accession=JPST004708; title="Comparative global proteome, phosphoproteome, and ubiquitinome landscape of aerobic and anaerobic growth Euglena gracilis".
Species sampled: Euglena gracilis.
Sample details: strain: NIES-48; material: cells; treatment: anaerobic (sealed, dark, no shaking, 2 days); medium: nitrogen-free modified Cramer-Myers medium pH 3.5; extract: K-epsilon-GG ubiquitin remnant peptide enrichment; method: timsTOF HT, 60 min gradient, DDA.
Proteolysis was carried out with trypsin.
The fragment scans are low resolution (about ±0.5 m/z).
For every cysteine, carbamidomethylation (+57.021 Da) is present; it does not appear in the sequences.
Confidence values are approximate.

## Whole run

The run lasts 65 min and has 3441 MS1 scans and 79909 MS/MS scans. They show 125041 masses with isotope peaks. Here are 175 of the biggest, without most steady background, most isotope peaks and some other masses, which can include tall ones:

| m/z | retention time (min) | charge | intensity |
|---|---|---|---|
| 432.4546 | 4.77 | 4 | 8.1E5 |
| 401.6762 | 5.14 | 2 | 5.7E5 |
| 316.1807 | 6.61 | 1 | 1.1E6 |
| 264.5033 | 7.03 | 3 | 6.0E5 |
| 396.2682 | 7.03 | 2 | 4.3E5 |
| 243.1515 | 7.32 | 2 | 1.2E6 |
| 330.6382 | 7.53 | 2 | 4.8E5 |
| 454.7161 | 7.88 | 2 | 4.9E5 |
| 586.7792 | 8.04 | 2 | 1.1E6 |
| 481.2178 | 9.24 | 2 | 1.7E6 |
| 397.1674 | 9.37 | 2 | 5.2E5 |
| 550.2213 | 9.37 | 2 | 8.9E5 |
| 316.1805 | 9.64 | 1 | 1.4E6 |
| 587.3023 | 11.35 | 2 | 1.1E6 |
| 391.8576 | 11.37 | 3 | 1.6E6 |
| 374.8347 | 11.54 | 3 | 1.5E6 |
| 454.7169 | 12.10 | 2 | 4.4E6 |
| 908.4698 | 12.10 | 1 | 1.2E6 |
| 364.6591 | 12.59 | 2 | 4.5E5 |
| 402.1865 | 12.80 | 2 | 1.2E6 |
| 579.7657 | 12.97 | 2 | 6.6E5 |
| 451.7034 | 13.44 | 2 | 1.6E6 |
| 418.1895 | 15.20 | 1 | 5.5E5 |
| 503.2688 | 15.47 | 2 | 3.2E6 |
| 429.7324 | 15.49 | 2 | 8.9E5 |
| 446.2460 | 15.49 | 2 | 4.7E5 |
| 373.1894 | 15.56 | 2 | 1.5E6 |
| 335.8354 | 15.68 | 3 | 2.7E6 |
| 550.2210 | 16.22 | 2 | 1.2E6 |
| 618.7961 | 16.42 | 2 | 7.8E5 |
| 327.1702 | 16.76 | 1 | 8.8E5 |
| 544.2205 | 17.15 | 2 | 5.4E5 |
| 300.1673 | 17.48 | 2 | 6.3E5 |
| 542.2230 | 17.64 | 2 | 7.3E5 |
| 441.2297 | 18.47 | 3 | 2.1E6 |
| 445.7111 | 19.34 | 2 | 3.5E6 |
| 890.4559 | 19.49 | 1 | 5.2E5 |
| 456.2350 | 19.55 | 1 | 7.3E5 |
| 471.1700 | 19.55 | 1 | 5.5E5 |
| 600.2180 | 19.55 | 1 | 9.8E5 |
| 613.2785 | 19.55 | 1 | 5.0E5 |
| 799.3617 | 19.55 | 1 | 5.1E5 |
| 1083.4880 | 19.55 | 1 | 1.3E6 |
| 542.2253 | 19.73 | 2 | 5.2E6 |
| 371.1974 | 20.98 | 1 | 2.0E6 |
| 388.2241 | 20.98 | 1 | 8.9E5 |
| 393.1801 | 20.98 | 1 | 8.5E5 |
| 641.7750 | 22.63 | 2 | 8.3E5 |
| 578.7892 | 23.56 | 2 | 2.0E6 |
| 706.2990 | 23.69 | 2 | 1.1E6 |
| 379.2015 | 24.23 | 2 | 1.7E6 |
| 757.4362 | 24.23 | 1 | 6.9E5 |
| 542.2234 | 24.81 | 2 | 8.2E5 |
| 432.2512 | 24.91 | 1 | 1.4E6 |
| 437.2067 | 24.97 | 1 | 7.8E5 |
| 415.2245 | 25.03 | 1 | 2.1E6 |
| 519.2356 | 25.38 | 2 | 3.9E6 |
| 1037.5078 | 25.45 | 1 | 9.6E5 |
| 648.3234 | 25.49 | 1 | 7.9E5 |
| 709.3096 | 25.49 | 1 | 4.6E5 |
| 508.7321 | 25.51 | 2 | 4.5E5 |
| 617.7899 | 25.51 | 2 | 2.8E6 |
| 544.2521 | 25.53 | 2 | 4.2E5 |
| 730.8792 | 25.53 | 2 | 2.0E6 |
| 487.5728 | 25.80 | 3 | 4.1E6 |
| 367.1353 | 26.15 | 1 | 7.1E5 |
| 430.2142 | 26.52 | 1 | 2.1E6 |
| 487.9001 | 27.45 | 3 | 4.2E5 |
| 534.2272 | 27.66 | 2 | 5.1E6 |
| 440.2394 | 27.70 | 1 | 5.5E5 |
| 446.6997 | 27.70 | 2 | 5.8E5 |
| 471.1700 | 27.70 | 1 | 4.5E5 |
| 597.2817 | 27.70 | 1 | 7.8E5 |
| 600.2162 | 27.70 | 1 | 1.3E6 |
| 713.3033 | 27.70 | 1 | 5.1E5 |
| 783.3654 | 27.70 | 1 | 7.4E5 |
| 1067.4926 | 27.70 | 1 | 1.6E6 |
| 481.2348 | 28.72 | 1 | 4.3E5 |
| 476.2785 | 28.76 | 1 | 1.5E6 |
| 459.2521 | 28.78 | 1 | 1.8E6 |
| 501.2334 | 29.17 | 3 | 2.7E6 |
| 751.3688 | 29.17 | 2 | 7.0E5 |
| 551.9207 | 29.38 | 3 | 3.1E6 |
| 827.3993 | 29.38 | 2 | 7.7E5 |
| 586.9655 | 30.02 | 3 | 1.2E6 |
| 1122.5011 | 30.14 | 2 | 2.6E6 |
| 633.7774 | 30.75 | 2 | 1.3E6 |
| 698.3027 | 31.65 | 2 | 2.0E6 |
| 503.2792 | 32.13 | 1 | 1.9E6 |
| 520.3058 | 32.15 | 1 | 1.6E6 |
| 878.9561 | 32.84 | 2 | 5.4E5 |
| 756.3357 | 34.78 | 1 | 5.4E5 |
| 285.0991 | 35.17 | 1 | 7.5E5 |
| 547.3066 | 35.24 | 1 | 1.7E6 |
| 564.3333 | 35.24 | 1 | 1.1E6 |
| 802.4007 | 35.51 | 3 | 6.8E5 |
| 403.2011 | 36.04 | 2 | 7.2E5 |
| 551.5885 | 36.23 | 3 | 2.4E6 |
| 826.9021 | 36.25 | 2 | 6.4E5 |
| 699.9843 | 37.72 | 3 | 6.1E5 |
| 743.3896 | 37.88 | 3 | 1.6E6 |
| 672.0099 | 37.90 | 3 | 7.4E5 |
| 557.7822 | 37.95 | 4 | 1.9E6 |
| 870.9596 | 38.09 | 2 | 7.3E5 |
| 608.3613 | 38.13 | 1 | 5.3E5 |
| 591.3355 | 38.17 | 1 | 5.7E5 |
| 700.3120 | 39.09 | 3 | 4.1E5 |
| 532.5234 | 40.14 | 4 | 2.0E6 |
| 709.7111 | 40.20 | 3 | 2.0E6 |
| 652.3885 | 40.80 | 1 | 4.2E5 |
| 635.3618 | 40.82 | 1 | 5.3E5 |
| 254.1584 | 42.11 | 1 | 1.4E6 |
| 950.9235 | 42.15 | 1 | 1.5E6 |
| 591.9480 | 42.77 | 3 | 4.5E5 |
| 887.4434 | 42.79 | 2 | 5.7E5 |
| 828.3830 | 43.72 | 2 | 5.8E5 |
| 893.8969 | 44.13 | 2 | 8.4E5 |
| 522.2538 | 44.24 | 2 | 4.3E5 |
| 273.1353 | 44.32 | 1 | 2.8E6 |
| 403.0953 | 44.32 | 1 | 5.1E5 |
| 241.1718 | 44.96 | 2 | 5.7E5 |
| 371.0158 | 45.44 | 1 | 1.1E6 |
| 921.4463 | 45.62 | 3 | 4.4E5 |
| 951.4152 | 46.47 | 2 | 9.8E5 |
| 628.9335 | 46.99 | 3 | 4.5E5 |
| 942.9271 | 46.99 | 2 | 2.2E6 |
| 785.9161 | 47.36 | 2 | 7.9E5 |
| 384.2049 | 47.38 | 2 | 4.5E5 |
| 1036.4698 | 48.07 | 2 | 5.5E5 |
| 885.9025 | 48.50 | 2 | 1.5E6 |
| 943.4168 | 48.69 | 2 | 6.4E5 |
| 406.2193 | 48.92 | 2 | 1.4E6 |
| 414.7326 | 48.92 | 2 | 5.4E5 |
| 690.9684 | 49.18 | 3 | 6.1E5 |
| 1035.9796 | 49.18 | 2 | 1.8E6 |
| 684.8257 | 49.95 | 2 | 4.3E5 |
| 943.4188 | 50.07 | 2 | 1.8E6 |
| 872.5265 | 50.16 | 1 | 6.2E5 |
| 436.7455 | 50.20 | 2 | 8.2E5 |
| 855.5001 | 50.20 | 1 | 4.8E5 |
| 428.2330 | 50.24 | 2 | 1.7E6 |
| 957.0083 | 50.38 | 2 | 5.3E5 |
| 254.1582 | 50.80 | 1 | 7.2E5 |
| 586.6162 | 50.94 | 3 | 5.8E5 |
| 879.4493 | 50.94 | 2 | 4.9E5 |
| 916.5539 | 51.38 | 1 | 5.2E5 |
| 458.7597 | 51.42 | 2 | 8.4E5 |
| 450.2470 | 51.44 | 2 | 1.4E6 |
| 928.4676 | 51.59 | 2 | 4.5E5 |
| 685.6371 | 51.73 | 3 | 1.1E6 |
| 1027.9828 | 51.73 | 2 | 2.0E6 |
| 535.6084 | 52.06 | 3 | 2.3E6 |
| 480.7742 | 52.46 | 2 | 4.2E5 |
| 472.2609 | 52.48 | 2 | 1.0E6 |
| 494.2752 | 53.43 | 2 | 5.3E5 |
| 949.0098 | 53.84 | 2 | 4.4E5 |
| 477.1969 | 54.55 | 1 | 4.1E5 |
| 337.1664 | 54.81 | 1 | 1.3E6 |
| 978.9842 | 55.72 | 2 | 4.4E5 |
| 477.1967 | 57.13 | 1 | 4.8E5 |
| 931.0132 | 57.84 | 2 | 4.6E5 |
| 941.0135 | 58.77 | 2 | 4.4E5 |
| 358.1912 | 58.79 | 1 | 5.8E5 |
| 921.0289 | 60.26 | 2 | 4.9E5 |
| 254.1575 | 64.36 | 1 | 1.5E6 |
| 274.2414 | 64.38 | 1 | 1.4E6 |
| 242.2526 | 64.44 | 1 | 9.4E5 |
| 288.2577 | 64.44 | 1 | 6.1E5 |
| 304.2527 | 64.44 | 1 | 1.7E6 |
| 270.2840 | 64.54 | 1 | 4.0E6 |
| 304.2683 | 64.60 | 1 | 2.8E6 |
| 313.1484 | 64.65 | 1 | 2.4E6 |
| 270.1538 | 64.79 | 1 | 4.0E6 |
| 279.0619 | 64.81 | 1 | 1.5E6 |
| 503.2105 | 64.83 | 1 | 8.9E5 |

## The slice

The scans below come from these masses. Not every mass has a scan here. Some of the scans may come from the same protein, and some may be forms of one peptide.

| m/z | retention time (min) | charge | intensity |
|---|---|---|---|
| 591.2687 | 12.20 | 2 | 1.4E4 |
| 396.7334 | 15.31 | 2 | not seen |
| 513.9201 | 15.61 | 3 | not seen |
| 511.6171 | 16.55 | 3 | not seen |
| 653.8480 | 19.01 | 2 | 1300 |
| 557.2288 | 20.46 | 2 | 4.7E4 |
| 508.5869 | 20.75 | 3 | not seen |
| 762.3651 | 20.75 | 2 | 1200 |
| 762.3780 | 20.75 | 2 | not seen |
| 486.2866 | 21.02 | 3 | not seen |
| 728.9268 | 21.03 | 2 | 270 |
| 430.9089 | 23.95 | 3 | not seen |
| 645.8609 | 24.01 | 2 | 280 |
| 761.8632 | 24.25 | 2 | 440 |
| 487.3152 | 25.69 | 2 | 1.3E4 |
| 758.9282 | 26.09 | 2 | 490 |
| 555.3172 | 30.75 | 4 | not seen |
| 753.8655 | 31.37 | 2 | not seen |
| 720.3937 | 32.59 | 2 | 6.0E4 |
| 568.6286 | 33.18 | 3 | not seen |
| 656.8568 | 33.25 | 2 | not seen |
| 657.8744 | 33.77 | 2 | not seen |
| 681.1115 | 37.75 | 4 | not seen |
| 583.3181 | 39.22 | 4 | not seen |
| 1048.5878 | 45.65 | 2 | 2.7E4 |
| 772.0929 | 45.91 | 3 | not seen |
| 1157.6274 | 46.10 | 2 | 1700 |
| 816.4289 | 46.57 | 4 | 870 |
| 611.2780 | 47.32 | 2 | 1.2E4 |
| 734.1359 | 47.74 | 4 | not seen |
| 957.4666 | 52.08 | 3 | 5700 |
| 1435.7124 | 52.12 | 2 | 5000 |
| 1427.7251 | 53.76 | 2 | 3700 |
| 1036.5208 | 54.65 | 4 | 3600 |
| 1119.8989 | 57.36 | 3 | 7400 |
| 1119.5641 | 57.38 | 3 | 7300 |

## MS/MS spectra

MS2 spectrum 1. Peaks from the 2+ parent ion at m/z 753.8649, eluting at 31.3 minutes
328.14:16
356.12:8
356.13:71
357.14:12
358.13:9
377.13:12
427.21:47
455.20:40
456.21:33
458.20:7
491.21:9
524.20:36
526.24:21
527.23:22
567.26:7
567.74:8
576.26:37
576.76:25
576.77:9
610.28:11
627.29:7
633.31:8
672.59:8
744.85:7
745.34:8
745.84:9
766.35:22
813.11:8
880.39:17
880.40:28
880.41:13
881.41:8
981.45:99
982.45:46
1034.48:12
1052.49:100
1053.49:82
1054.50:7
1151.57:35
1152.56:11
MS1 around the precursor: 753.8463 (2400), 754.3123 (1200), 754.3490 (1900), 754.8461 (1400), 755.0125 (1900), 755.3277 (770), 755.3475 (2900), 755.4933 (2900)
Annotated peaks: y3 at 377.13, y4 at 524.20, y5 at 766.35, y6 at 880.40, y7 at 981.45, y7++ at 491.21, y8 at 1052.49, y8++ at 527.23, y9 at 1151.57, y9++ at 576.26, y10++ at 633.31, b3 at 356.13, b4 at 455.20, b5 at 526.24, b6 at 627.29, y8-H2O at 1034.48, y9-H2O++ at 567.26, b6-NH3 at 610.28, a3 at 328.14, a4 at 427.21, precursor-H2O++ at 744.85, precursor-NH3++ at 745.84, b3 iso1 at 357.14, y7 iso1 at 982.45, y8 iso1 at 1053.49, y9 iso1 at 1152.56
Putative peptide: [Gln->pyro-Glu]-QMIVATNK[GG]FDDK (firm, 99%)

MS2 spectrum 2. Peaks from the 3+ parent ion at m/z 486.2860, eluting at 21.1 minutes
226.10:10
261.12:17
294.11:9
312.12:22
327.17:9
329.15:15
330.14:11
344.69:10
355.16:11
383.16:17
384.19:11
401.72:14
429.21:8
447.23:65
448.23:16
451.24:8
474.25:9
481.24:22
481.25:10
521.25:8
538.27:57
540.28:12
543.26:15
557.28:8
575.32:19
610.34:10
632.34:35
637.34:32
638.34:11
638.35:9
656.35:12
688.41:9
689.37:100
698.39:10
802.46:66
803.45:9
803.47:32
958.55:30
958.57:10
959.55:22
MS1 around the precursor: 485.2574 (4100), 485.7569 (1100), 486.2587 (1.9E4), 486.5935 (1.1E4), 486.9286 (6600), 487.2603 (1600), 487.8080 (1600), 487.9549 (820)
Annotated peaks: y2 at 261.12, y4 at 447.23, y5 at 689.37, y6 at 802.46, y6++ at 401.72, y7++ at 451.24, y8 at 958.55, b3 at 329.15, y4-H2O at 429.21, b3-NH3 at 312.12, b4-NH3 at 383.16, b5-H2O at 481.24, b6-H2O at 538.27, b7-H2O at 637.34, b10-H2O++ at 540.28, y4 iso1 at 448.23, b7-H2O iso1 at 638.34, y6 iso1 at 803.45
Putative peptide: QTVAVGVIK[GG]SVNK (firm, 99%)

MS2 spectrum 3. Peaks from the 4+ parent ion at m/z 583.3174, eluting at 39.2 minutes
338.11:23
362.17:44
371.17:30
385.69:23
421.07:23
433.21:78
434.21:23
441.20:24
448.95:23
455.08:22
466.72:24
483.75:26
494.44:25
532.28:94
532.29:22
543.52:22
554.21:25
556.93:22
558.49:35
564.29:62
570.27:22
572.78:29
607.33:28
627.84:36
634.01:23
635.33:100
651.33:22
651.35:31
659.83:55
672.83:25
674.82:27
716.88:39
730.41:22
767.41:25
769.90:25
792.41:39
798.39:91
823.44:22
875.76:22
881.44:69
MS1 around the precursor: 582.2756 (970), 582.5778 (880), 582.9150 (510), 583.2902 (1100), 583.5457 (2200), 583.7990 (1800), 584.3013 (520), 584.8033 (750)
Annotated peaks: y3 at 362.17, y4 at 433.21, y5 at 532.28, y7 at 792.41, y11++ at 659.83, y12++ at 716.88, y13++ at 767.41, b3 at 338.11, b5 at 564.29, b6 at 635.33, b7 at 798.39, b13++ at 769.90, b8-H2O at 881.44, a6 at 607.33, y4 iso1 at 434.21
Putative peptide: EHALLAYTLGVK[GG]QM[Oxidation]IVATNK (firm, 99%)

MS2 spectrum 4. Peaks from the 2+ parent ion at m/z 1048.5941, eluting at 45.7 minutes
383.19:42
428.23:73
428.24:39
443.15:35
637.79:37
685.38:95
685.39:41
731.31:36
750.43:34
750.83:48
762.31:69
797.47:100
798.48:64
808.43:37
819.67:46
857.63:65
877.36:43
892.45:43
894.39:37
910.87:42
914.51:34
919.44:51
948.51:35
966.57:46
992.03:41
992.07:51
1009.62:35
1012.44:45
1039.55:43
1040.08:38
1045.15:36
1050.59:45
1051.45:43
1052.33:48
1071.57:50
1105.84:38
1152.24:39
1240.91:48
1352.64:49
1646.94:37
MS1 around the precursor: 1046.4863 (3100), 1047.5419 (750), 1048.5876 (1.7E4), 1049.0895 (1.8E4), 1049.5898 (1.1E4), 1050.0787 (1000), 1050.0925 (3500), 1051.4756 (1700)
Annotated peaks: y4 at 428.23, y7 at 685.38, y8 at 798.48, y18++ at 992.07, b8 at 1071.57, precursor-H2O++ at 1039.55
Putative peptide: LPLQDVYK[GG]IGGIGTVPVGR (good, 90%)

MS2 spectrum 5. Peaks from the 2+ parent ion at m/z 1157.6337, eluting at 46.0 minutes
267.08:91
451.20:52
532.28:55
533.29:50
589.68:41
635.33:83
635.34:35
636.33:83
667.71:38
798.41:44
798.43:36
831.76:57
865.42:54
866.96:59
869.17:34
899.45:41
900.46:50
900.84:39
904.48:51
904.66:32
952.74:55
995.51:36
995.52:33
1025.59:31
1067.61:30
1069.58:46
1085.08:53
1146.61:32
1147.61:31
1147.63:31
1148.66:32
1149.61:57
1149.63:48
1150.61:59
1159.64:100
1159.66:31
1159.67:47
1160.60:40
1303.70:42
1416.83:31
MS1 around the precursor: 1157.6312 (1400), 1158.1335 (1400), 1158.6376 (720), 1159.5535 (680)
Compared with scan 3, the neutral mass is about 15.99 Da lighter. Shared peaks include that scan's b6, b7 and y5.
Annotated peaks: y5 at 532.28, y8 at 904.48, y9 at 1146.61, b2 at 267.08, b4 at 451.20, b6 at 635.33, b7 at 798.41, b8 at 899.45, b10 at 1069.58, b11-H2O at 1150.61, precursor-H2O++ at 1148.66
Putative peptide: EHALLAYTLGVK[GG]QMIVATNK (good, 95%)

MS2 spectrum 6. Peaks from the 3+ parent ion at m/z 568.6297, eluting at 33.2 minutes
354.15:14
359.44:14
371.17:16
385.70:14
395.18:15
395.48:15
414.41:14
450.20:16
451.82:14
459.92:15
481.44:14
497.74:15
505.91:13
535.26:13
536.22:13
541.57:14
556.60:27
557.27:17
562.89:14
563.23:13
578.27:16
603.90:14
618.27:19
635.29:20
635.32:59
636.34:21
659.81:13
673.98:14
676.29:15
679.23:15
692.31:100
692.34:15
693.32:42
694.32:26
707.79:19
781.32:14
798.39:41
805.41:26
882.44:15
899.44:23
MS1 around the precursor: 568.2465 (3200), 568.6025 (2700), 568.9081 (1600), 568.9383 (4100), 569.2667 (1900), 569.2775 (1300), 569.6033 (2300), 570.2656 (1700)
Annotated peaks: y3 at 536.22, y5 at 692.31, y6 at 805.41, b7 at 798.39, b8 at 899.44, b8++ at 450.20, y8++ or b10++ at 535.26, y4 or b6 at 635.29
Putative peptide: EHALLAYTLGVK[GG]QM[Oxidation] (tentative, 50%)

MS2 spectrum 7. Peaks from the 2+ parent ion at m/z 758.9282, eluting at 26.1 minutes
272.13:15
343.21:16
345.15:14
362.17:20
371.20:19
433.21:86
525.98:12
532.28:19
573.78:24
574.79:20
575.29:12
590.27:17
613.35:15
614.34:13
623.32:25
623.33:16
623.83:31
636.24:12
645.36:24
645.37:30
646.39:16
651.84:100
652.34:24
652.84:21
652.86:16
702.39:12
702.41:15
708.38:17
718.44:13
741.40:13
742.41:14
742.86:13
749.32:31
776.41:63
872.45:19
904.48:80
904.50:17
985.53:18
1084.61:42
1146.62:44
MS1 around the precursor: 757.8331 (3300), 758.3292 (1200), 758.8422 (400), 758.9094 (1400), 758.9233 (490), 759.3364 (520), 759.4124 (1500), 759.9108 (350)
Against scan 5, this peptide measures about 797.41 Da lighter. The peaks in common include scan 5's y5, y8 and y9. Moved by the same mass: that scan's b10 to 272.13 (b3 here).
Annotated peaks: y3 at 362.17, y4 at 433.21, y5 at 532.28, y6 at 645.37, y7 at 776.41, y8 at 904.48, y9 at 1146.62, y9++ at 573.78, y10++ at 623.83, y11++ at 651.84, y12++ at 708.38, b3 at 272.13, b4 at 371.20, b5 at 613.35, b6 at 741.40, b7 at 872.45, b8 at 985.53, b9 at 1084.61, y3-NH3 at 345.15, a4 at 343.21, y6 iso1 at 646.39
Putative peptide: TLGVK[GG]QMIVATNK (firm, 99%)

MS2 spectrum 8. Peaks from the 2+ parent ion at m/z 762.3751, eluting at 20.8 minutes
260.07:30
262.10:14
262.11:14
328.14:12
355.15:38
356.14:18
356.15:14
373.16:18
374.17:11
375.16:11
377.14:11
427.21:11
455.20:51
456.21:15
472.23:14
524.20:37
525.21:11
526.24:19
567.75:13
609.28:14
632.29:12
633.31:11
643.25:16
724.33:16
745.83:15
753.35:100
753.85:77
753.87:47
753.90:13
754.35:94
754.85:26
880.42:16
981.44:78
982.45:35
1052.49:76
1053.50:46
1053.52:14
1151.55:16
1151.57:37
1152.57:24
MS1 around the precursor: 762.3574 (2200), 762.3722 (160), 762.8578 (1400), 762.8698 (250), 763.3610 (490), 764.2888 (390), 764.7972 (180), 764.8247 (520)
Against scan 1, this peptide measures about 17.02 Da heavier. Recurring here: scan 1's y3, y4, y6, y7, y8 and y9. Shifted by that mass: that scan's b3 to 373.16, b4 to 472.23.
Annotated peaks: y2 at 262.10, y3 at 377.14, y4 at 524.20, y6 at 880.42, y7 at 981.44, y8 at 1052.49, y9 at 1151.57, b2 at 260.07, b3 at 373.16, b4 at 472.23, b3-H2O at 355.15, b4-NH3 at 455.20, b5-NH3 at 526.24, precursor-H2O++ at 753.35, b4-NH3 iso1 at 456.21, y7 iso1 at 982.45, y8 iso1 at 1053.50, y9 iso1 at 1152.57
Putative peptide: QMIVATNK[GG]FDDK (firm, 99%)

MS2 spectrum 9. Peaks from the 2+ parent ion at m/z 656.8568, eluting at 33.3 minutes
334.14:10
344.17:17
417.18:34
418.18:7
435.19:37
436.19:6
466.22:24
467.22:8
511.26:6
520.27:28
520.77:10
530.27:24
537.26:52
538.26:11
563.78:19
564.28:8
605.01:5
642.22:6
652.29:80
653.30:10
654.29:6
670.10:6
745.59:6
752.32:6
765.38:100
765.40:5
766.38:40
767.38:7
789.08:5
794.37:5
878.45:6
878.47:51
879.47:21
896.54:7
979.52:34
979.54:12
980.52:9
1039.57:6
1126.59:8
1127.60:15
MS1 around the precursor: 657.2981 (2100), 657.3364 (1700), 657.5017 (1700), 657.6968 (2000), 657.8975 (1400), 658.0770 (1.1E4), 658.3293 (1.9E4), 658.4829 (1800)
Annotated peaks: y4 at 466.22, y5 at 537.26, y6 at 652.29, y7 at 765.38, y8 at 878.47, y9 at 979.52, y10 at 1126.59, y10++ at 563.78, b3 at 334.14, b4 at 435.19, b4-H2O at 417.18, b5-H2O at 530.27, a5 or y5-NH3 at 520.27, b4 iso1 at 436.19, y4 iso1 at 467.22, y5 iso1 at 538.26, y6 iso1 at 653.30, y8 iso1 at 879.47
Putative peptide: SVFTIIDAPGHR (firm, 99%)

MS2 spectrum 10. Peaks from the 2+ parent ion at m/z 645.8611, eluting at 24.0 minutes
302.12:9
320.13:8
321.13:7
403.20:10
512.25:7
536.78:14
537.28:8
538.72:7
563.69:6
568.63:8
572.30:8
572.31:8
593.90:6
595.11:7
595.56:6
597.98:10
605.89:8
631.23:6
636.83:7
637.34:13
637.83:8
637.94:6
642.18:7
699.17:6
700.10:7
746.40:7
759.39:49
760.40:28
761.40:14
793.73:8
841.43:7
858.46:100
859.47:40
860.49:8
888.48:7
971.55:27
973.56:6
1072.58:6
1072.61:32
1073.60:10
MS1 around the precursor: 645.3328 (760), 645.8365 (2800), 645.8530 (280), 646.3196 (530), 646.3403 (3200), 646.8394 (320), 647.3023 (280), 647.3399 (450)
Annotated peaks: y3 at 403.20, y5 at 759.39, y6 at 858.46, y7 at 971.55, y8 at 1072.61, y8++ at 536.78, y9++ at 572.31, b3 at 320.13, b7 at 888.48, y6-NH3 at 841.43, b3-H2O at 302.12, a8 at 973.56, precursor-H2O++ at 636.83, y5 iso1 at 760.40, y6 iso1 at 859.47, y8 iso1 at 1073.60
Putative peptide: FATIVNK[GG]IDR (firm, 99%)

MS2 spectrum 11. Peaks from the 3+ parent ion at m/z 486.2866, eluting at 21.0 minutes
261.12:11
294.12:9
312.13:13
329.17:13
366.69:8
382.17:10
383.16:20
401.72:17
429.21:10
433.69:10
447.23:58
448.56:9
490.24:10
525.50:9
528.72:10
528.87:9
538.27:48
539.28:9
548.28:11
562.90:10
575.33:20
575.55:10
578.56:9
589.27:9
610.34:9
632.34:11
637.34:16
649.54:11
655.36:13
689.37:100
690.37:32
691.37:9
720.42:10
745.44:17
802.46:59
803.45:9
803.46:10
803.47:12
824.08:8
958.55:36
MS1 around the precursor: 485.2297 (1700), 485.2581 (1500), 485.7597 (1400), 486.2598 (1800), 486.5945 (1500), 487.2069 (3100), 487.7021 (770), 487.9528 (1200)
The same precursor as scan 2 and at about the same time. Recurring here: scan 2's b3, y2, y4, y5, y6, y6++ and y8.
Annotated peaks: y2 at 261.12, y4 at 447.23, y5 at 689.37, y6 at 802.46, y6++ at 401.72, y8 at 958.55, b3 at 329.17, b7 at 655.36, y4-H2O at 429.21, b3-NH3 at 312.13, b4-H2O at 382.17, b4-NH3 at 383.16, b6-H2O at 538.27, b7-H2O at 637.34, b6-H2O iso1 at 539.28, y5 iso1 at 690.37, y6 iso1 at 803.45
Putative peptide: QTVAVGVIK[GG]SVNK (firm, 99%)

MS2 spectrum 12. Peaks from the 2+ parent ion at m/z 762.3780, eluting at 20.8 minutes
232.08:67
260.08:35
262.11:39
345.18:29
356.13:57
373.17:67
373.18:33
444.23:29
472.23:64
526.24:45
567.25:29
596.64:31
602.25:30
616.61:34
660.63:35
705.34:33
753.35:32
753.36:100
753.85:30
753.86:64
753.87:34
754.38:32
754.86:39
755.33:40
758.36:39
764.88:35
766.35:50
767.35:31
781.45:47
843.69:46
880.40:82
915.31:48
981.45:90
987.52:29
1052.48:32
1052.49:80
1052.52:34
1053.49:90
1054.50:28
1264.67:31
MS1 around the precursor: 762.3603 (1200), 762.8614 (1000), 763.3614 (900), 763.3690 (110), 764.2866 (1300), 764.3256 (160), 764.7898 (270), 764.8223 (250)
Same precursor as scan 8 and at about the same time. The peaks in common include that scan's b2, b3, b4, y2, y6, y7 and y8.
Annotated peaks: y2 at 262.11, y5 at 766.35, y6 at 880.40, y7 at 981.45, y8 at 1052.49, y10 at 1264.67, b2 at 260.08, b3 at 373.17, b4 at 472.23, b7 at 758.36, y9-H2O++ at 567.25, b3-NH3 at 356.13, b5-NH3 at 526.24, a2 at 232.08, a3 at 345.18, a4 at 444.23, precursor-H2O++ at 753.36, y5 iso1 at 767.35
Putative peptide: QMIVATNK[GG]FDDK (good, 95%)

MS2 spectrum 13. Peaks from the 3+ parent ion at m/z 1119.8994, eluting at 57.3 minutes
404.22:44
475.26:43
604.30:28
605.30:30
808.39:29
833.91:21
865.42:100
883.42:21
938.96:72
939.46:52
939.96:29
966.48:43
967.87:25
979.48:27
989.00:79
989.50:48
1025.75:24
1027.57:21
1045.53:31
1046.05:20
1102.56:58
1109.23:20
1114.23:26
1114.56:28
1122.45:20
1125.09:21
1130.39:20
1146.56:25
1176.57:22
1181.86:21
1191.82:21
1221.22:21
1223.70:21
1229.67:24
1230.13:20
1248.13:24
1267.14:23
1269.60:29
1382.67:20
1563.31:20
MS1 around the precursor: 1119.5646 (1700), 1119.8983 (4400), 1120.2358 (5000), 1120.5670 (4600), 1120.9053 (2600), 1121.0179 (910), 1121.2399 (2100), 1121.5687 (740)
Annotated peaks: y4 at 404.22, y5 at 475.26, y6 at 604.30, y8 at 808.39, y9 at 865.42, y10 at 966.48, y13 at 1269.60, y14 at 1382.67, y18++ at 883.42, b11++ at 605.30, b18++ at 938.96, b19++ at 989.00, b20++ at 1045.53, b21++ at 1102.56, b22++ at 1146.56, b19-H2O++ at 979.48, precursor-H2O+++ at 1114.23
Putative peptide: DFIKNMITGTSQADAAVLVIDSTTGGFEAGISK (good, 90%)

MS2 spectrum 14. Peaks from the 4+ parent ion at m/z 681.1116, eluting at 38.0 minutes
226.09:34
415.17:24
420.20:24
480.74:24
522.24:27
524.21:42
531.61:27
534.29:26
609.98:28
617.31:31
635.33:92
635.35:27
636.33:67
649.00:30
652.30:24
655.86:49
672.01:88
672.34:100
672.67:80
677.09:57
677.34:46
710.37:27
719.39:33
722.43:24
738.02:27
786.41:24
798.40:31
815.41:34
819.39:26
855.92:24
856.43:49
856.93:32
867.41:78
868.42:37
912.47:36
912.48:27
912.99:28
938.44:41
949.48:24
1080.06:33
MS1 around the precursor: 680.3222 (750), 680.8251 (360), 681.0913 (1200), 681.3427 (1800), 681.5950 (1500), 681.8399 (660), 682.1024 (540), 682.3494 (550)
Against scan 3, this peptide measures about 391.18 Da heavier. The peaks in common include that scan's b6 and b7. Moved by the same mass, divided by the ion's charge: that scan's y12++ to 912.47 (y16++ here).
Annotated peaks: y4 at 524.21, y5 at 652.30, y7 at 867.41, y8 at 938.44, y15++ at 855.92, y16++ at 912.47, y19++ at 1080.06, y22+++ at 819.39, b4++ at 226.09, b6 at 635.33, b7 at 798.40, b12++ at 649.00, b14++ at 786.41, b6-H2O at 617.31, y7 iso1 at 868.42
Putative peptide: EHALLAYTLGVKQM[Oxidation]IVATNKFDDK (firm, 99%)

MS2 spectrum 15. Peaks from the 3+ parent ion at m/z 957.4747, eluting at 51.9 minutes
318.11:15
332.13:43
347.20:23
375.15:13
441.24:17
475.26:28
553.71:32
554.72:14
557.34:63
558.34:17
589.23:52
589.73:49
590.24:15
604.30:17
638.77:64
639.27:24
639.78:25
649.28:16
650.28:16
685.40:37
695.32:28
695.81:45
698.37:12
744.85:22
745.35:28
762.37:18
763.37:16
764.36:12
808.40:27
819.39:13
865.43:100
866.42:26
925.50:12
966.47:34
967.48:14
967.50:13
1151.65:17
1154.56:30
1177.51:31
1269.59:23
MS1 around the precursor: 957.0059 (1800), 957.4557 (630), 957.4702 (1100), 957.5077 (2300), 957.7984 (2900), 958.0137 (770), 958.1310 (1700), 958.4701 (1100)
Compared with scan 13, the neutral mass is about 487.27 Da lighter. Recurring here: that scan's y5, y6, y8, y9, y10 and y13. Moved by the same mass, divided by the ion's charge: that scan's b18++ to 695.81 (b14++ here), b19++ to 745.35 (b15++ here).
Annotated peaks: y3 at 347.20, y5 at 475.26, y6 at 604.30, y8 at 808.40, y9 at 865.43, y10 at 966.47, y12 at 1154.56, y13 at 1269.59, b3 at 375.15, b11++ at 553.71, b12 at 1177.51, b12++ at 589.23, b13++ at 638.77, b14++ at 695.81, b15++ at 745.35, y9 iso1 at 866.42, y10 iso1 at 967.48
Putative peptide: NM[Oxidation]ITGTSQADAAVLVIDSTTGGFEAGISK (good, 90%)

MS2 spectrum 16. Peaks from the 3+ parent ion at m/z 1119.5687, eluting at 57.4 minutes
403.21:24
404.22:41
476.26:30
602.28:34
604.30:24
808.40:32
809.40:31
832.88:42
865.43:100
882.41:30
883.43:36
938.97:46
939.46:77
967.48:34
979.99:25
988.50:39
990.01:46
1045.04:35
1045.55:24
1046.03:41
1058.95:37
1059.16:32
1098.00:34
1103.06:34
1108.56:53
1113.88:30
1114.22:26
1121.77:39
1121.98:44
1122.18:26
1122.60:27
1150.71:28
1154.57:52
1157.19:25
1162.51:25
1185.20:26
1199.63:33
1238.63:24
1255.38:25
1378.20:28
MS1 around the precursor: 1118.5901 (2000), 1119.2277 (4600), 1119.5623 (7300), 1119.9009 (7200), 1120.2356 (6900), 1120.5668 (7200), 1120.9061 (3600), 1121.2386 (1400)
Against scan 13, this peptide measures about 0.99 Da lighter. Recurring here: that scan's y4, y6, y8, y9 and y18++.
Annotated peaks: y4 at 404.22, y6 at 604.30, y8 at 808.40, y9 at 865.43, y12 at 1154.57, y18++ at 883.43, b16++ at 882.41, b17++ at 938.97, b18++ at 988.50, b19++ at 1045.04, precursor-H2O+++ at 1113.88
Putative peptide: FIK[GG]NMITGTSQADAAVLVIDSTTGGFEAGISK (good, 90%)

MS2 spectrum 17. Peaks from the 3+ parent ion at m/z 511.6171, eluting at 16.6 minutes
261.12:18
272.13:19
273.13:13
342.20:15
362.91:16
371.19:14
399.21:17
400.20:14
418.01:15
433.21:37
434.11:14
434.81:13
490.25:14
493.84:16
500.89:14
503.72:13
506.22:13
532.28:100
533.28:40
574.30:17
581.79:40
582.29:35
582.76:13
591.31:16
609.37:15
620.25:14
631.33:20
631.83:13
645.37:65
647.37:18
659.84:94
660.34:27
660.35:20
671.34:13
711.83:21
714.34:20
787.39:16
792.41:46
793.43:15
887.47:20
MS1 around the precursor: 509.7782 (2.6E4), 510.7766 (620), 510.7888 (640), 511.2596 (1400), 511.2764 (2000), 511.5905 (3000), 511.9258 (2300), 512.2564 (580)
Relative to scan 7, this peptide measures about 15.99 Da heavier. Shared peaks include scan 7's b3, y4, y5 and y6. Shifted by that mass, divided by the ion's charge: scan 7's y7 to 792.41, y9++ to 581.79, y10++ to 631.33, y11++ to 659.84.
Annotated peaks: y2 at 261.12, y4 at 433.21, y5 at 532.28, y6 at 645.37, y7 at 792.41, y9++ at 581.79, y10++ at 631.33, y11++ at 659.84, b3 at 272.13, b4 or b6++ at 371.19, y4 iso1 at 434.11, y5 iso1 at 533.28, y7 iso1 at 793.43
Putative peptide: TLGVK[GG]QM[Oxidation]IVATNK (firm, 99%)

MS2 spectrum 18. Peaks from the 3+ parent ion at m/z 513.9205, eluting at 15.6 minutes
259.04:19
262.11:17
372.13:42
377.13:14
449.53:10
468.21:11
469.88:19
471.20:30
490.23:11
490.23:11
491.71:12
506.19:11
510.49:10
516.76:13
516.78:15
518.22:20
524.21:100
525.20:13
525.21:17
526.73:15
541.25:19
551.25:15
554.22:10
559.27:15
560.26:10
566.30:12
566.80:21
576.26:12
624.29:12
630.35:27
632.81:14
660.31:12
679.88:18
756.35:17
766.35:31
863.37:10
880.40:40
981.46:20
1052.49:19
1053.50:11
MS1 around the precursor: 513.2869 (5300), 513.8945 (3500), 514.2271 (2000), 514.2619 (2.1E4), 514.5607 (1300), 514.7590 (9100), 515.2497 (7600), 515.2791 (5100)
Relative to scan 12, the neutral mass is about 16.00 Da heavier. Recurring here: scan 12's y2, y5, y6, y7 and y8.
Annotated peaks: y2 at 262.11, y3 at 377.13, y4 at 524.21, y5 at 766.35, y6 at 880.40, y7 at 981.46, y7++ at 491.71, y8 at 1052.49, y8++ at 526.73, y9++ at 576.26, y10++ at 632.81, b5 at 559.27, b6 at 660.31, y4-H2O at 506.19, y6-NH3 at 863.37, b2-NH3 at 259.04, b3-NH3 at 372.13, b5-H2O at 541.25, b7-H2O at 756.35, b4-NH3 or y11+++ at 471.20, y4 iso1 at 525.20, y8 iso1 at 1053.50
Putative peptide: QM[Oxidation]IVATNK[GG]FDDK (firm, 99%)

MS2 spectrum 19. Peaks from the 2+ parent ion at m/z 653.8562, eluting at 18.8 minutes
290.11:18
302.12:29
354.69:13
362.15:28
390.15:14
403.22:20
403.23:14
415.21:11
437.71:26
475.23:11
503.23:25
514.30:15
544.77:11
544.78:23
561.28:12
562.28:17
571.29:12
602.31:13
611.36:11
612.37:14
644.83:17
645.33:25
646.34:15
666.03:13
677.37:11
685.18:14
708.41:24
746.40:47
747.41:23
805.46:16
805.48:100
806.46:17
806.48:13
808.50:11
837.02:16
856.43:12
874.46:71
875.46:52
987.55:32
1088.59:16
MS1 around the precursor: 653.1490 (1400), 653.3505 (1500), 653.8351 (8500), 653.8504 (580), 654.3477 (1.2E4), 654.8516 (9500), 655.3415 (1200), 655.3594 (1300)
Annotated peaks: y2 at 290.11, y3 at 403.22, y5 at 746.40, y6 at 874.46, y6++ at 437.71, y7 at 987.55, y8 at 1088.59, y8++ at 544.78, b5 at 561.28, y6-H2O at 856.43, b3-H2O at 302.12, b4-H2O at 415.21, precursor-H2O++ at 644.83, y5 iso1 at 747.41
Putative peptide: FATIQTK[GG]IDR (firm, 99%)

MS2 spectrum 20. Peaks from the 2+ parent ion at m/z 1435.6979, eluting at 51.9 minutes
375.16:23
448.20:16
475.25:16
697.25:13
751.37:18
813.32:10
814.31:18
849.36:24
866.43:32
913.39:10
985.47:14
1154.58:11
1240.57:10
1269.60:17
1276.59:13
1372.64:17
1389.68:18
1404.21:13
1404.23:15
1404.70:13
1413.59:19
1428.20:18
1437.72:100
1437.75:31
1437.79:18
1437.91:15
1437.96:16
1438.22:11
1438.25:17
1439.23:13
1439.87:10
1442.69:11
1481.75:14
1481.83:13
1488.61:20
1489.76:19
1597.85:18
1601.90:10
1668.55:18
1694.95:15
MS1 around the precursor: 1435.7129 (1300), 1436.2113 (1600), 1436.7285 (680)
The same neutral mass as scan 15, at another charge and at about the same time. The peaks in common include scan 15's b3, y5, y12 and y13.
Annotated peaks: y5 at 475.25, y7 at 751.37, y12 at 1154.58, y13 at 1269.60, y15 at 1481.75, b3 at 375.16, b8 at 849.36, b13 at 1276.59, b14 at 1389.68, b15 at 1488.61, b16 at 1601.90, b14-NH3 at 1372.64, a4 at 448.20, b15 iso1 at 1489.76
Putative peptide: NM[Oxidation]ITGTSQADAAVLVIDSTTGGFEAGISK (good, 90%)

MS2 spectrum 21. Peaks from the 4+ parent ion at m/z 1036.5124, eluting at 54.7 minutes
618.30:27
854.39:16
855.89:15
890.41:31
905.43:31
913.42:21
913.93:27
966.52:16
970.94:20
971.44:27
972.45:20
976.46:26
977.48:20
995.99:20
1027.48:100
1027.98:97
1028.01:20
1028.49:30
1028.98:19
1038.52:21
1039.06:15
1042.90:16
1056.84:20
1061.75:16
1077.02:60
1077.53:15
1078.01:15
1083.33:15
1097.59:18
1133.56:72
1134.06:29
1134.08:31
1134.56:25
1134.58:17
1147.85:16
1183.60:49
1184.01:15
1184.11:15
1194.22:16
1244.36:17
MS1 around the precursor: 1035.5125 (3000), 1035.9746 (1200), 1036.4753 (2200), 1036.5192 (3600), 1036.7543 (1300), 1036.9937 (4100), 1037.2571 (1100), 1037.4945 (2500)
Annotated peaks: y7 at 905.43, y17++ at 913.42, y18++ at 970.94, y19++ at 1027.48, y20++ at 1077.02, y21++ at 1133.56, y22++ at 1183.60, y31+++ at 1056.84, b4 at 618.30, b7 at 976.46, b8 at 1077.53, b15++ at 854.39, b16++ at 890.41, b18++ at 995.99, b22-H2O++ at 1194.22, b7 iso1 at 977.48
Putative peptide: DFIK[GG]NMITGTSQADAAVLVIDSTTGGFEAGISK[GG]DGQTR (speculative, 35%)

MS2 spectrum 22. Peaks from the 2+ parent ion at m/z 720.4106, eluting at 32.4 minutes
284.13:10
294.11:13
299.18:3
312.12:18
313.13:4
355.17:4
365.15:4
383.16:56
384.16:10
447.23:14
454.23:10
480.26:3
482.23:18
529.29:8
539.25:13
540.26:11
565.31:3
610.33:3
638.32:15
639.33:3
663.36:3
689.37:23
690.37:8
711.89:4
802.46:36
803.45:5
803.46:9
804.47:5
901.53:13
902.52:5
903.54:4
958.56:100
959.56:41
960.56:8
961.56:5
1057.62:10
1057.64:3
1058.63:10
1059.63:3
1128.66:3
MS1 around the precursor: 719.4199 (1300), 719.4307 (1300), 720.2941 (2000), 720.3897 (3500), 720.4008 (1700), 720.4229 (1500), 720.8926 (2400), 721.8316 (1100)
Relative to scan 2, the neutral mass is about 17.03 Da lighter. Shared peaks include scan 2's y4, y5, y6 and y8. Moved by the same mass: scan 2's b3 to 312.12.
Annotated peaks: y4 at 447.23, y5 at 689.37, y6 at 802.46, y7 at 901.53, y8 at 958.56, y9 at 1057.62, y9++ at 529.29, y10 at 1128.66, b3 at 312.12, b4 at 383.16, b5 at 482.23, b6 at 539.25, b7 at 638.32, b3-H2O at 294.11, b4-H2O at 365.15, a3 at 284.13, a4 at 355.17, a5 at 454.23, a7 at 610.33, b4 iso1 at 384.16, b7 iso1 at 639.33, y5 iso1 at 690.37, y6 iso1 at 803.45, y7 iso1 at 902.52, y8 iso1 at 959.56
Putative peptide: [Gln->pyro-Glu]-QTVAVGVIK[GG]SVNK (firm, 98%)

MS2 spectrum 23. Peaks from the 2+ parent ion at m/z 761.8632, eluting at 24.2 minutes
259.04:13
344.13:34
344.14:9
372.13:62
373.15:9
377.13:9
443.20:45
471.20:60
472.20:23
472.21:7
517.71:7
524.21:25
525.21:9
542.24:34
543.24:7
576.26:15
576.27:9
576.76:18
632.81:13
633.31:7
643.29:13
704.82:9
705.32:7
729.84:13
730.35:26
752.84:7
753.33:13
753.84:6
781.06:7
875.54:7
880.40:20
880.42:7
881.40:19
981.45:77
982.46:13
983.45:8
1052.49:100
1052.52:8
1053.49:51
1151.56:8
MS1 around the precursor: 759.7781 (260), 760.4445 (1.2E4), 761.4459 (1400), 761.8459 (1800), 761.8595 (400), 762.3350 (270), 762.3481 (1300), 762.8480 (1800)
Compared with scan 1, the neutral mass is about 16.00 Da heavier. The peaks in common include scan 1's y3, y6, y7, y8 and y9. Shifted by that mass: that scan's b3 to 372.13, b4 to 471.20, b5 to 542.24, b6 to 643.29.
Annotated peaks: y3 at 377.13, y6 at 880.40, y7 at 981.45, y8 at 1052.49, y9 at 1151.56, y9++ at 576.76, y10++ at 632.81, b2 at 259.04, b3 at 372.13, b4 at 471.20, b5 at 542.24, b6 at 643.29, y8-H2O++ at 517.71, a3 at 344.13, a4 at 443.20, y4 or b5-H2O at 524.21, precursor-H2O++ at 752.84, b3 iso1 at 373.15, b4 iso1 at 472.20, b5 iso1 at 543.24
Putative peptide: [Gln->pyro-Glu]-QM[Oxidation]IVATNK[GG]FDDK (firm, 99%)

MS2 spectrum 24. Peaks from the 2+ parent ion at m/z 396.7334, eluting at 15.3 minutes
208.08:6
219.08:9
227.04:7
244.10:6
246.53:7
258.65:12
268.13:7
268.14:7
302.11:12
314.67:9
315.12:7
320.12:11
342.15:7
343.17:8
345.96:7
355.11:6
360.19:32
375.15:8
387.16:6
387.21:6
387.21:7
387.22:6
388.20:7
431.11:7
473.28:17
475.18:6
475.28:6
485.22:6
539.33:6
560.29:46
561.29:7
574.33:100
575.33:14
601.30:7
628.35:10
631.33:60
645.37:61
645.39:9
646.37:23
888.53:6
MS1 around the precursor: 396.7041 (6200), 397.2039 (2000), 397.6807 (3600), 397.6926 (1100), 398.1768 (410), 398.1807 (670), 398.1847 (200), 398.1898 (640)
Compared with scan 10, this peptide measures about 498.26 Da lighter. Recurring here: scan 10's b3. Shifted by that mass: scan 10's y6 to 360.19 (y3 here), y7 to 473.28 (y4 here), y8 to 574.33 (y5 here).
Annotated peaks: y3 at 360.19, y4 at 473.28, y5 at 574.33, y6 at 645.37, b2 at 219.08, b3 at 320.12, b6 at 646.37, y2-NH3 at 244.10, y3-H2O at 342.15, y3-NH3 at 343.17, b3-H2O at 302.11, b6-H2O or y6-NH3 at 628.35, y5 iso1 at 575.33
Putative peptide: FATIVNK (firm, 99%)

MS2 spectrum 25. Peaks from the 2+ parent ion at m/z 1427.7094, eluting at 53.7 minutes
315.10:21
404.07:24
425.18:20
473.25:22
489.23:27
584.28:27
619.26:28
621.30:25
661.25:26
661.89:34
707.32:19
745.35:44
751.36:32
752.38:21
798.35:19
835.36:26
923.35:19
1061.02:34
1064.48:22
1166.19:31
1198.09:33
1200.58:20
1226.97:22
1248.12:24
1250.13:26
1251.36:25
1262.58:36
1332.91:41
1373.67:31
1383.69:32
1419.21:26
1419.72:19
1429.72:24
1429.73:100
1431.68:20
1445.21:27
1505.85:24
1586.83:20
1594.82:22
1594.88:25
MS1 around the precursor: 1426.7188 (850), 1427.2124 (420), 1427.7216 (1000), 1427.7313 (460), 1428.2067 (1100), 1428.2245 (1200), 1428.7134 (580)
Annotated peaks: y4 at 404.07, y7 at 751.36, y16 at 1594.88, y16++ at 798.35, y25++ at 1198.09, b14 at 1373.67, a5 at 489.23
Putative peptide: NMITGTSQADAAVLVIDSTTGGFEAGISK (tentative, 60%)

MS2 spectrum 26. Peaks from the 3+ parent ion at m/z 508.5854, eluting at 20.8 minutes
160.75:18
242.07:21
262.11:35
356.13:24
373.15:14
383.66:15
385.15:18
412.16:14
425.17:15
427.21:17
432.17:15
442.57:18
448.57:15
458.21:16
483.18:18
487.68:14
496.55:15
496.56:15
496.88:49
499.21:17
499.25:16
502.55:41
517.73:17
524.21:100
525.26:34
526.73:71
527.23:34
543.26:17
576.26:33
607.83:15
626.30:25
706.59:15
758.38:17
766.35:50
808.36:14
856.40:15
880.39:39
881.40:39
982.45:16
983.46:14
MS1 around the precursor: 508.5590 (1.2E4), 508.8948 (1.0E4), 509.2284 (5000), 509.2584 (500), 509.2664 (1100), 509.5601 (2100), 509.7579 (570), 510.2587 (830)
The same neutral mass as scan 8, in a different charge state and at about the same time. Recurring here: that scan's b3, y2, y4 and y6.
Annotated peaks: y2 at 262.11, y4 at 524.21, y5 at 766.35, y5++ at 383.66, y6 at 880.39, y8++ at 526.73, y9++ at 576.26, b3 at 373.15, b5 at 543.26, b7 at 758.38, y8-H2O++ at 517.73, b2-H2O at 242.07, b3-NH3 at 356.13, b6-H2O at 626.30, b8-H2O at 982.45, precursor-H2O+++ at 502.55, y4 iso1 at 525.26
Putative peptide: QMIVATNK[GG]FDDK (firm, 99%)

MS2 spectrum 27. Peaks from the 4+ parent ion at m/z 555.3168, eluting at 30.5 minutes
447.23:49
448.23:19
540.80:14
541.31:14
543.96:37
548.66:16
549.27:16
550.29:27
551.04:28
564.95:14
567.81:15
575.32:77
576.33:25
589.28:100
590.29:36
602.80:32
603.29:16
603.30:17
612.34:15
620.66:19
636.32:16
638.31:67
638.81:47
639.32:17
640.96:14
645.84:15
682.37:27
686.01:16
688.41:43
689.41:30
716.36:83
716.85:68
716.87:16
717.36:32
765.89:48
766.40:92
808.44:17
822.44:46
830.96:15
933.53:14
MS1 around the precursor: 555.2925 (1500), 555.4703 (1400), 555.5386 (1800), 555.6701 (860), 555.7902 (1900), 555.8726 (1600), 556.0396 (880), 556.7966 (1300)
Annotated peaks: y4 at 447.23, y5 at 575.32, y6 at 688.41, b5 at 589.28, b10++ at 602.80, b11++ at 638.31, b13++ at 716.36, b14++ at 766.40, b15++ at 822.44, b17+++ at 620.66, precursor-H2O++++ at 551.04, y4 iso1 at 448.23, y5 iso1 at 576.33, b5 iso1 at 590.29
Putative peptide: FAVRDMRQTVAVGVIKSVNK (good, 90%)

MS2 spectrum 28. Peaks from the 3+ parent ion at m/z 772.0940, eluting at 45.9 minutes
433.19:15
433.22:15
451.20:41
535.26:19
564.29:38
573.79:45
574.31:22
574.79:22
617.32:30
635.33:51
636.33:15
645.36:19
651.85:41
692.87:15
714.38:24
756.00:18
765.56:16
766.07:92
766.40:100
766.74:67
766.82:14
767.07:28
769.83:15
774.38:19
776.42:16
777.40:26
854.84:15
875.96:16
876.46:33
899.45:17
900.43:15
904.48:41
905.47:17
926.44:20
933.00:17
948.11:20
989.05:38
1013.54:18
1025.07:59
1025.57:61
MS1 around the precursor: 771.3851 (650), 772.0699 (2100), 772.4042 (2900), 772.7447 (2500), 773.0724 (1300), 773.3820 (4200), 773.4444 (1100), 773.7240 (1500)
Same neutral mass as scan 5, at another charge and at about the same time. Shared peaks include scan 5's b4, b6, b8 and y8.
Annotated peaks: y4 at 433.22, y6 at 645.36, y7 at 776.42, y8 at 904.48, y9++ at 573.79, y11++ at 651.85, y15++ at 876.46, y17++ at 989.05, y18++ at 1025.07, b4 at 451.20, b5 at 564.29, b6 at 635.33, b8 at 899.45, b10++ at 535.26, b13++ at 769.83, b6-H2O at 617.32, precursor-H2O+++ at 766.40, b6 iso1 at 636.33, y8 iso1 at 905.47
Putative peptide: EHALLAYTLGVK[GG]QMIVATNK (firm, 99%)

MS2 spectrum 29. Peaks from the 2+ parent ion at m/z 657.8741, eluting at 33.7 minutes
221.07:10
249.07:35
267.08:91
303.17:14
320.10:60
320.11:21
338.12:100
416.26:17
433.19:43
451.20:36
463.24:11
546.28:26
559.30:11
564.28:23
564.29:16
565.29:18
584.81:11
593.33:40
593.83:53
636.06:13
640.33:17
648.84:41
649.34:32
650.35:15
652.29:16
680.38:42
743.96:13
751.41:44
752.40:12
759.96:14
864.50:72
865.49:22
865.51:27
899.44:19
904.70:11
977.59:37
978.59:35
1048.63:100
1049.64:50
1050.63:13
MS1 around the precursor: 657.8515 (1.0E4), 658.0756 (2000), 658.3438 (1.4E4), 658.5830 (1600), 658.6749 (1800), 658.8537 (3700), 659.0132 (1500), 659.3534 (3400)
Against scan 5, this peptide measures about 999.52 Da lighter. Recurring here: that scan's b2, b4 and b8.
Annotated peaks: y3 at 303.17, y4 at 416.26, y6 at 680.38, y7 at 751.41, y8 at 864.50, y9 at 977.59, y10 at 1048.63, y11++ at 593.83, b2 at 267.08, b3 at 338.12, b4 at 451.20, b5 at 564.28, b8 at 899.44, b2-H2O at 249.07, b3-H2O at 320.10, b4-H2O at 433.19, b5-H2O at 546.28, precursor-H2O++ at 648.84, y7 iso1 at 752.40, y8 iso1 at 865.49, y10 iso1 at 1049.64
Putative peptide: EHALLAYTLGVK (firm, 99%)

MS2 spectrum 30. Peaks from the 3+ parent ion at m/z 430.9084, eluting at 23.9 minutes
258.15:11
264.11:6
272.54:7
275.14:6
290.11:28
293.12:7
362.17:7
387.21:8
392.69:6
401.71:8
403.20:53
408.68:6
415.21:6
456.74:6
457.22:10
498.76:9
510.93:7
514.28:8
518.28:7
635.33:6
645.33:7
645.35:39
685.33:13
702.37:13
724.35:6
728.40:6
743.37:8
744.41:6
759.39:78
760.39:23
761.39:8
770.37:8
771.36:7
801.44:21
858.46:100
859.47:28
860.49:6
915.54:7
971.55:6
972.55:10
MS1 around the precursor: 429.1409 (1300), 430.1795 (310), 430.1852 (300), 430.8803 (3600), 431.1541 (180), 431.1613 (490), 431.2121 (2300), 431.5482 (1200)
Same neutral mass as scan 10, in a different charge state and at about the same time. Shared peaks include scan 10's y3, y5, y6 and y7.
Annotated peaks: y2 at 290.11, y3 at 403.20, y4 at 645.35, y5 at 759.39, y6 at 858.46, y7 at 971.55, b4-H2O at 415.21, b5-H2O at 514.28, b5-H2O++ or b5-NH3++ at 258.15, y5 iso1 at 760.39, y6 iso1 at 859.47
Putative peptide: FATIVNK[GG]IDR (firm, 99%)

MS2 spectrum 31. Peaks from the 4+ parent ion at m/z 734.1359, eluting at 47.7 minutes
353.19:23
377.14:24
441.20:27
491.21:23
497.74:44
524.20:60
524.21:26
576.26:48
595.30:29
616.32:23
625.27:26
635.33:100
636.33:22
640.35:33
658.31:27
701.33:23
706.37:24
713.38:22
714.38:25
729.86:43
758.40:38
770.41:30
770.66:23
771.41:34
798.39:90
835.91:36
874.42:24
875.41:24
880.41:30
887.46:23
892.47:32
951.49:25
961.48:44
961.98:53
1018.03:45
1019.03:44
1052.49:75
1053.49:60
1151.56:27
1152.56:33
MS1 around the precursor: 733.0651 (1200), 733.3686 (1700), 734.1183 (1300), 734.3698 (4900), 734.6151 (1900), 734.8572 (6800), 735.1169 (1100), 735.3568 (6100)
Against scan 5, this peptide measures about 619.26 Da heavier. Shared peaks include scan 5's b6 and b7. Moved by the same mass: scan 5's y5 to 1151.56 (y9 here).
Annotated peaks: y3 at 377.14, y4 at 524.20, y6 at 880.41, y7++ at 491.21, y8 at 1052.49, y9 at 1151.56, y9++ at 576.26, y15++ at 961.98, y16++ at 1018.03, b6 at 635.33, b7 at 798.39, b12++ at 706.37, b14++ at 835.91, b15++ at 892.47, b15+++ at 595.30, y13-H2O++ at 874.42, y6++ or b8-H2O++ at 441.20, a7 or b13++ at 770.41, precursor-H2O++++ at 729.86, b6 iso1 at 636.33, y8 iso1 at 1053.49
Putative peptide: EHALLAYTLGVK[GG]QMIVATNK[GG]FDDK (fair, 70%)

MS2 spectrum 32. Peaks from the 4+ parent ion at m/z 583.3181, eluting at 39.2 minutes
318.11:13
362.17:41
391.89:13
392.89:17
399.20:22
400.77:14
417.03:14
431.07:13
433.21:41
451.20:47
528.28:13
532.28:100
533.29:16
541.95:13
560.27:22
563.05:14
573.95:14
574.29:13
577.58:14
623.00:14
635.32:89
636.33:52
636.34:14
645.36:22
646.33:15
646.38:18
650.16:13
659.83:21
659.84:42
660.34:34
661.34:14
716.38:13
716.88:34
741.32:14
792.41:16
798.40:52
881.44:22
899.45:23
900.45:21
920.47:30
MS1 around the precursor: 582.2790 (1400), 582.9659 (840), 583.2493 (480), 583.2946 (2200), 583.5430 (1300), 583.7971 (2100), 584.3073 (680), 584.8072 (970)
Same precursor as scan 3 and at about the same time. Recurring here: that scan's b6, b7, y3, y4, y5, y7, y11++ and y12++.
Annotated peaks: y3 at 362.17, y4 at 433.21, y5 at 532.28, y6 at 645.36, y7 at 792.41, y8 at 920.47, y11++ at 659.84, y12++ at 716.88, b4 at 451.20, b6 at 635.32, b6++ at 318.11, b7 at 798.40, b8 at 899.45, b8-H2O at 881.44, y5 iso1 at 533.29
Putative peptide: EHALLAYTLGVK[GG]QM[Oxidation]IVATNK (firm, 99%)

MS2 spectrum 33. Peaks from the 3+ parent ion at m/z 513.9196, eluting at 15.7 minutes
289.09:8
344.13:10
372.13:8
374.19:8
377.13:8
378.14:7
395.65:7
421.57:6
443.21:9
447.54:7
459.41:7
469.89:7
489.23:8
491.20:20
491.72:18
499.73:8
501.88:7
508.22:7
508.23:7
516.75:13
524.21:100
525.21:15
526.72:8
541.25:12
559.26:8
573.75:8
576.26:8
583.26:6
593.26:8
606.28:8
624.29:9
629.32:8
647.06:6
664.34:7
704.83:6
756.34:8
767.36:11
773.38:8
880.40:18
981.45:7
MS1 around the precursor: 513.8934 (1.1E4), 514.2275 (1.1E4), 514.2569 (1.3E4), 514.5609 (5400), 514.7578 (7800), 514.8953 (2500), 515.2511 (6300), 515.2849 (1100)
The same precursor as scan 18 and at about the same time. Shared peaks include scan 18's b5, y3, y4, y6, y7, y8++ and y9++.
Annotated peaks: y3 at 377.13, y4 at 524.21, y6 at 880.40, y7 at 981.45, y7++ at 491.20, y8++ at 526.72, y9++ at 576.26, b5 at 559.26, b3-NH3 at 372.13, b5-H2O at 541.25, b7-H2O at 756.34, b8-H2O++ at 499.73, y10-NH3++ or y10-H2O++ at 624.29, y4 iso1 at 525.21
Putative peptide: QM[Oxidation]IVATNK[GG]FDDK (firm, 99%)

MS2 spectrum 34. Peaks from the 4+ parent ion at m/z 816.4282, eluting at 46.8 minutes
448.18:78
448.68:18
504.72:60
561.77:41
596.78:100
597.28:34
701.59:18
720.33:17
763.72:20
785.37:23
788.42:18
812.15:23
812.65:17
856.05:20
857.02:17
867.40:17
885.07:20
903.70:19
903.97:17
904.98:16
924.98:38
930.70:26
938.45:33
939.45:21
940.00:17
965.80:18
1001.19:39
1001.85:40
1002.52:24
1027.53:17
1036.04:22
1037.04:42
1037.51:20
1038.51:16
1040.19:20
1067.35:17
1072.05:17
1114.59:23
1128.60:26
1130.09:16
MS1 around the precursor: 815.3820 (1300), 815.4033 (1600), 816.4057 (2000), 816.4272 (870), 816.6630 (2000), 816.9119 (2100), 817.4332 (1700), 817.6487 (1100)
Annotated peaks: y7 at 867.40, y8 at 938.45, y9 at 1037.51, y16++ at 903.97, y18++ at 1036.04, y19++ at 1072.05, y20++ at 1128.60, b8++ at 448.18, b9++ at 504.72, b10++ at 561.77, b11++ at 596.78, b14++ at 785.37, b27+++ at 1001.19, precursor-H2O++++ at 812.15, y8 iso1 at 939.45, y9 iso1 at 1038.51
Putative peptide: DGQTREHALLAYTLGVKQMIVATNKFDDK (good, 90%)

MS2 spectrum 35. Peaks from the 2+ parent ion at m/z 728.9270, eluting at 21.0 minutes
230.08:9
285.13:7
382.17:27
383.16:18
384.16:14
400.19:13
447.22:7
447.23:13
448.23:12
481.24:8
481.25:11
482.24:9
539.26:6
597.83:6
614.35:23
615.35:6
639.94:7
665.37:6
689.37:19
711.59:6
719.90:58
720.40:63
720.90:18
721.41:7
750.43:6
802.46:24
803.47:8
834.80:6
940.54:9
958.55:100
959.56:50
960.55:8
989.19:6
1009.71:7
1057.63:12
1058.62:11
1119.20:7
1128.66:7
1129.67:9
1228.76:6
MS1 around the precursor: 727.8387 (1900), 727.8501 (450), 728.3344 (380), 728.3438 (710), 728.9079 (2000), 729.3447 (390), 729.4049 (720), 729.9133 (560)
The same neutral mass as scan 11, at another charge and at about the same time. Shared peaks include scan 11's y4, y5, y6 and y8.
Annotated peaks: y4 at 447.23, y5 at 689.37, y6 at 802.46, y8 at 958.55, y9 at 1057.63, y10 at 1128.66, y11++ at 614.35, y12++ at 665.37, b2 at 230.08, b4 at 400.19, y8-H2O at 940.54, b4-H2O at 382.17, b5-H2O at 481.25, b6-NH3 at 539.26, b8-H2O at 750.43, precursor-H2O++ at 720.40, y6 iso1 at 803.47, y8 iso1 at 959.56
Putative peptide: QTVAVGVIK[GG]SVNK (firm, 98%)

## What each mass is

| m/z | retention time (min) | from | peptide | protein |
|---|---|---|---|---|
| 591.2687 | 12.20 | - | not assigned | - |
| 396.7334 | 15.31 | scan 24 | FATIVNK | a variant or close relative of TEF |
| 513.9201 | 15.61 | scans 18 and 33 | QM[Oxidation]IVATNK[GG]FDDK | TEF |
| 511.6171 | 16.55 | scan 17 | TLGVK[GG]QM[Oxidation]IVATNK | TEF |
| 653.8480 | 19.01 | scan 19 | FATIQTK[GG]IDR | TEF |
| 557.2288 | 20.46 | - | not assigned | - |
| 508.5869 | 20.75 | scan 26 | QMIVATNK[GG]FDDK | TEF |
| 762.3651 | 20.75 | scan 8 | QMIVATNK[GG]FDDK | TEF |
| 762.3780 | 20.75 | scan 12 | QMIVATNK[GG]FDDK | TEF |
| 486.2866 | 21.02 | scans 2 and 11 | QTVAVGVIK[GG]SVNK | TEF |
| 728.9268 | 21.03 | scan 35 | QTVAVGVIK[GG]SVNK | TEF |
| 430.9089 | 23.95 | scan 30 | FATIVNK[GG]IDR | a variant or close relative of TEF |
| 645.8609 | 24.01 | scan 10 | FATIVNK[GG]IDR | a variant or close relative of TEF |
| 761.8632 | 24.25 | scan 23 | [Gln->pyro-Glu]-QM[Oxidation]IVATNK[GG]FDDK | TEF |
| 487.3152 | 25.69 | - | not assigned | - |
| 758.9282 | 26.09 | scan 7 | TLGVK[GG]QMIVATNK | TEF |
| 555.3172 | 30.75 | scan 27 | FAVRDMRQTVAVGVIKSVNK | a variant or close relative of TEF |
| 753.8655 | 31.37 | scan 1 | [Gln->pyro-Glu]-QMIVATNK[GG]FDDK | TEF |
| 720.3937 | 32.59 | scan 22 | [Gln->pyro-Glu]-QTVAVGVIK[GG]SVNK | TEF |
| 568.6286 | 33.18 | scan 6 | EHALLAYTLGVK[GG]QM[Oxidation] (only a guess) | TEF, if the peptide is right |
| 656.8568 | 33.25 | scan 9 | SVFTIIDAPGHR | TEF |
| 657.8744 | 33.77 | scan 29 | EHALLAYTLGVK | TEF |
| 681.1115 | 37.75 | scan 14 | EHALLAYTLGVKQM[Oxidation]IVATNKFDDK | TEF |
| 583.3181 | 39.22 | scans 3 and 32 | EHALLAYTLGVK[GG]QM[Oxidation]IVATNK | TEF |
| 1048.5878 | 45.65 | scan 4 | LPLQDVYK[GG]IGGIGTVPVGR | TEF |
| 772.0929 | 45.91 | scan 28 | EHALLAYTLGVK[GG]QMIVATNK | TEF |
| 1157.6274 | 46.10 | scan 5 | EHALLAYTLGVK[GG]QMIVATNK | TEF |
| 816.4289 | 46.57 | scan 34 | DGQTREHALLAYTLGVKQMIVATNKFDDK | TEF |
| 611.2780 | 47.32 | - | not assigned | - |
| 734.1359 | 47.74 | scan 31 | EHALLAYTLGVK[GG]QMIVATNK[GG]FDDK (uncertain) | TEF, if the peptide is right |
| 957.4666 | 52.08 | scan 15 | NM[Oxidation]ITGTSQADAAVLVIDSTTGGFEAGISK | TEF |
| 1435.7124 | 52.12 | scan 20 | NM[Oxidation]ITGTSQADAAVLVIDSTTGGFEAGISK | TEF |
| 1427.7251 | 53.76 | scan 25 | NMITGTSQADAAVLVIDSTTGGFEAGISK (uncertain) | TEF, if the peptide is right |
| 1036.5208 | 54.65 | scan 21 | DFIK[GG]NMITGTSQADAAVLVIDSTTGGFEAGISK[GG]DGQTR (only a guess) | TEF, if the peptide is right |
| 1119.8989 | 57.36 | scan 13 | DFIKNMITGTSQADAAVLVIDSTTGGFEAGISK | TEF |
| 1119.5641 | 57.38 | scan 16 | FIK[GG]NMITGTSQADAAVLVIDSTTGGFEAGISK | TEF |

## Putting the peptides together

- Scans 1, 2, 3, 4, 5, 7, 8, 9, 10, 11, 12, 13, 14, 15, 16, 17, 18, 19, 20, 22, 23, 24, 26, 27, 28, 29, 30, 32, 33, 34 and 35: 16 peptides of Elongation factor 1-alpha (TEF, P14963, Euglena gracilis) or of its close relatives. Scans 6, 21, 25 and 31 may belong here too.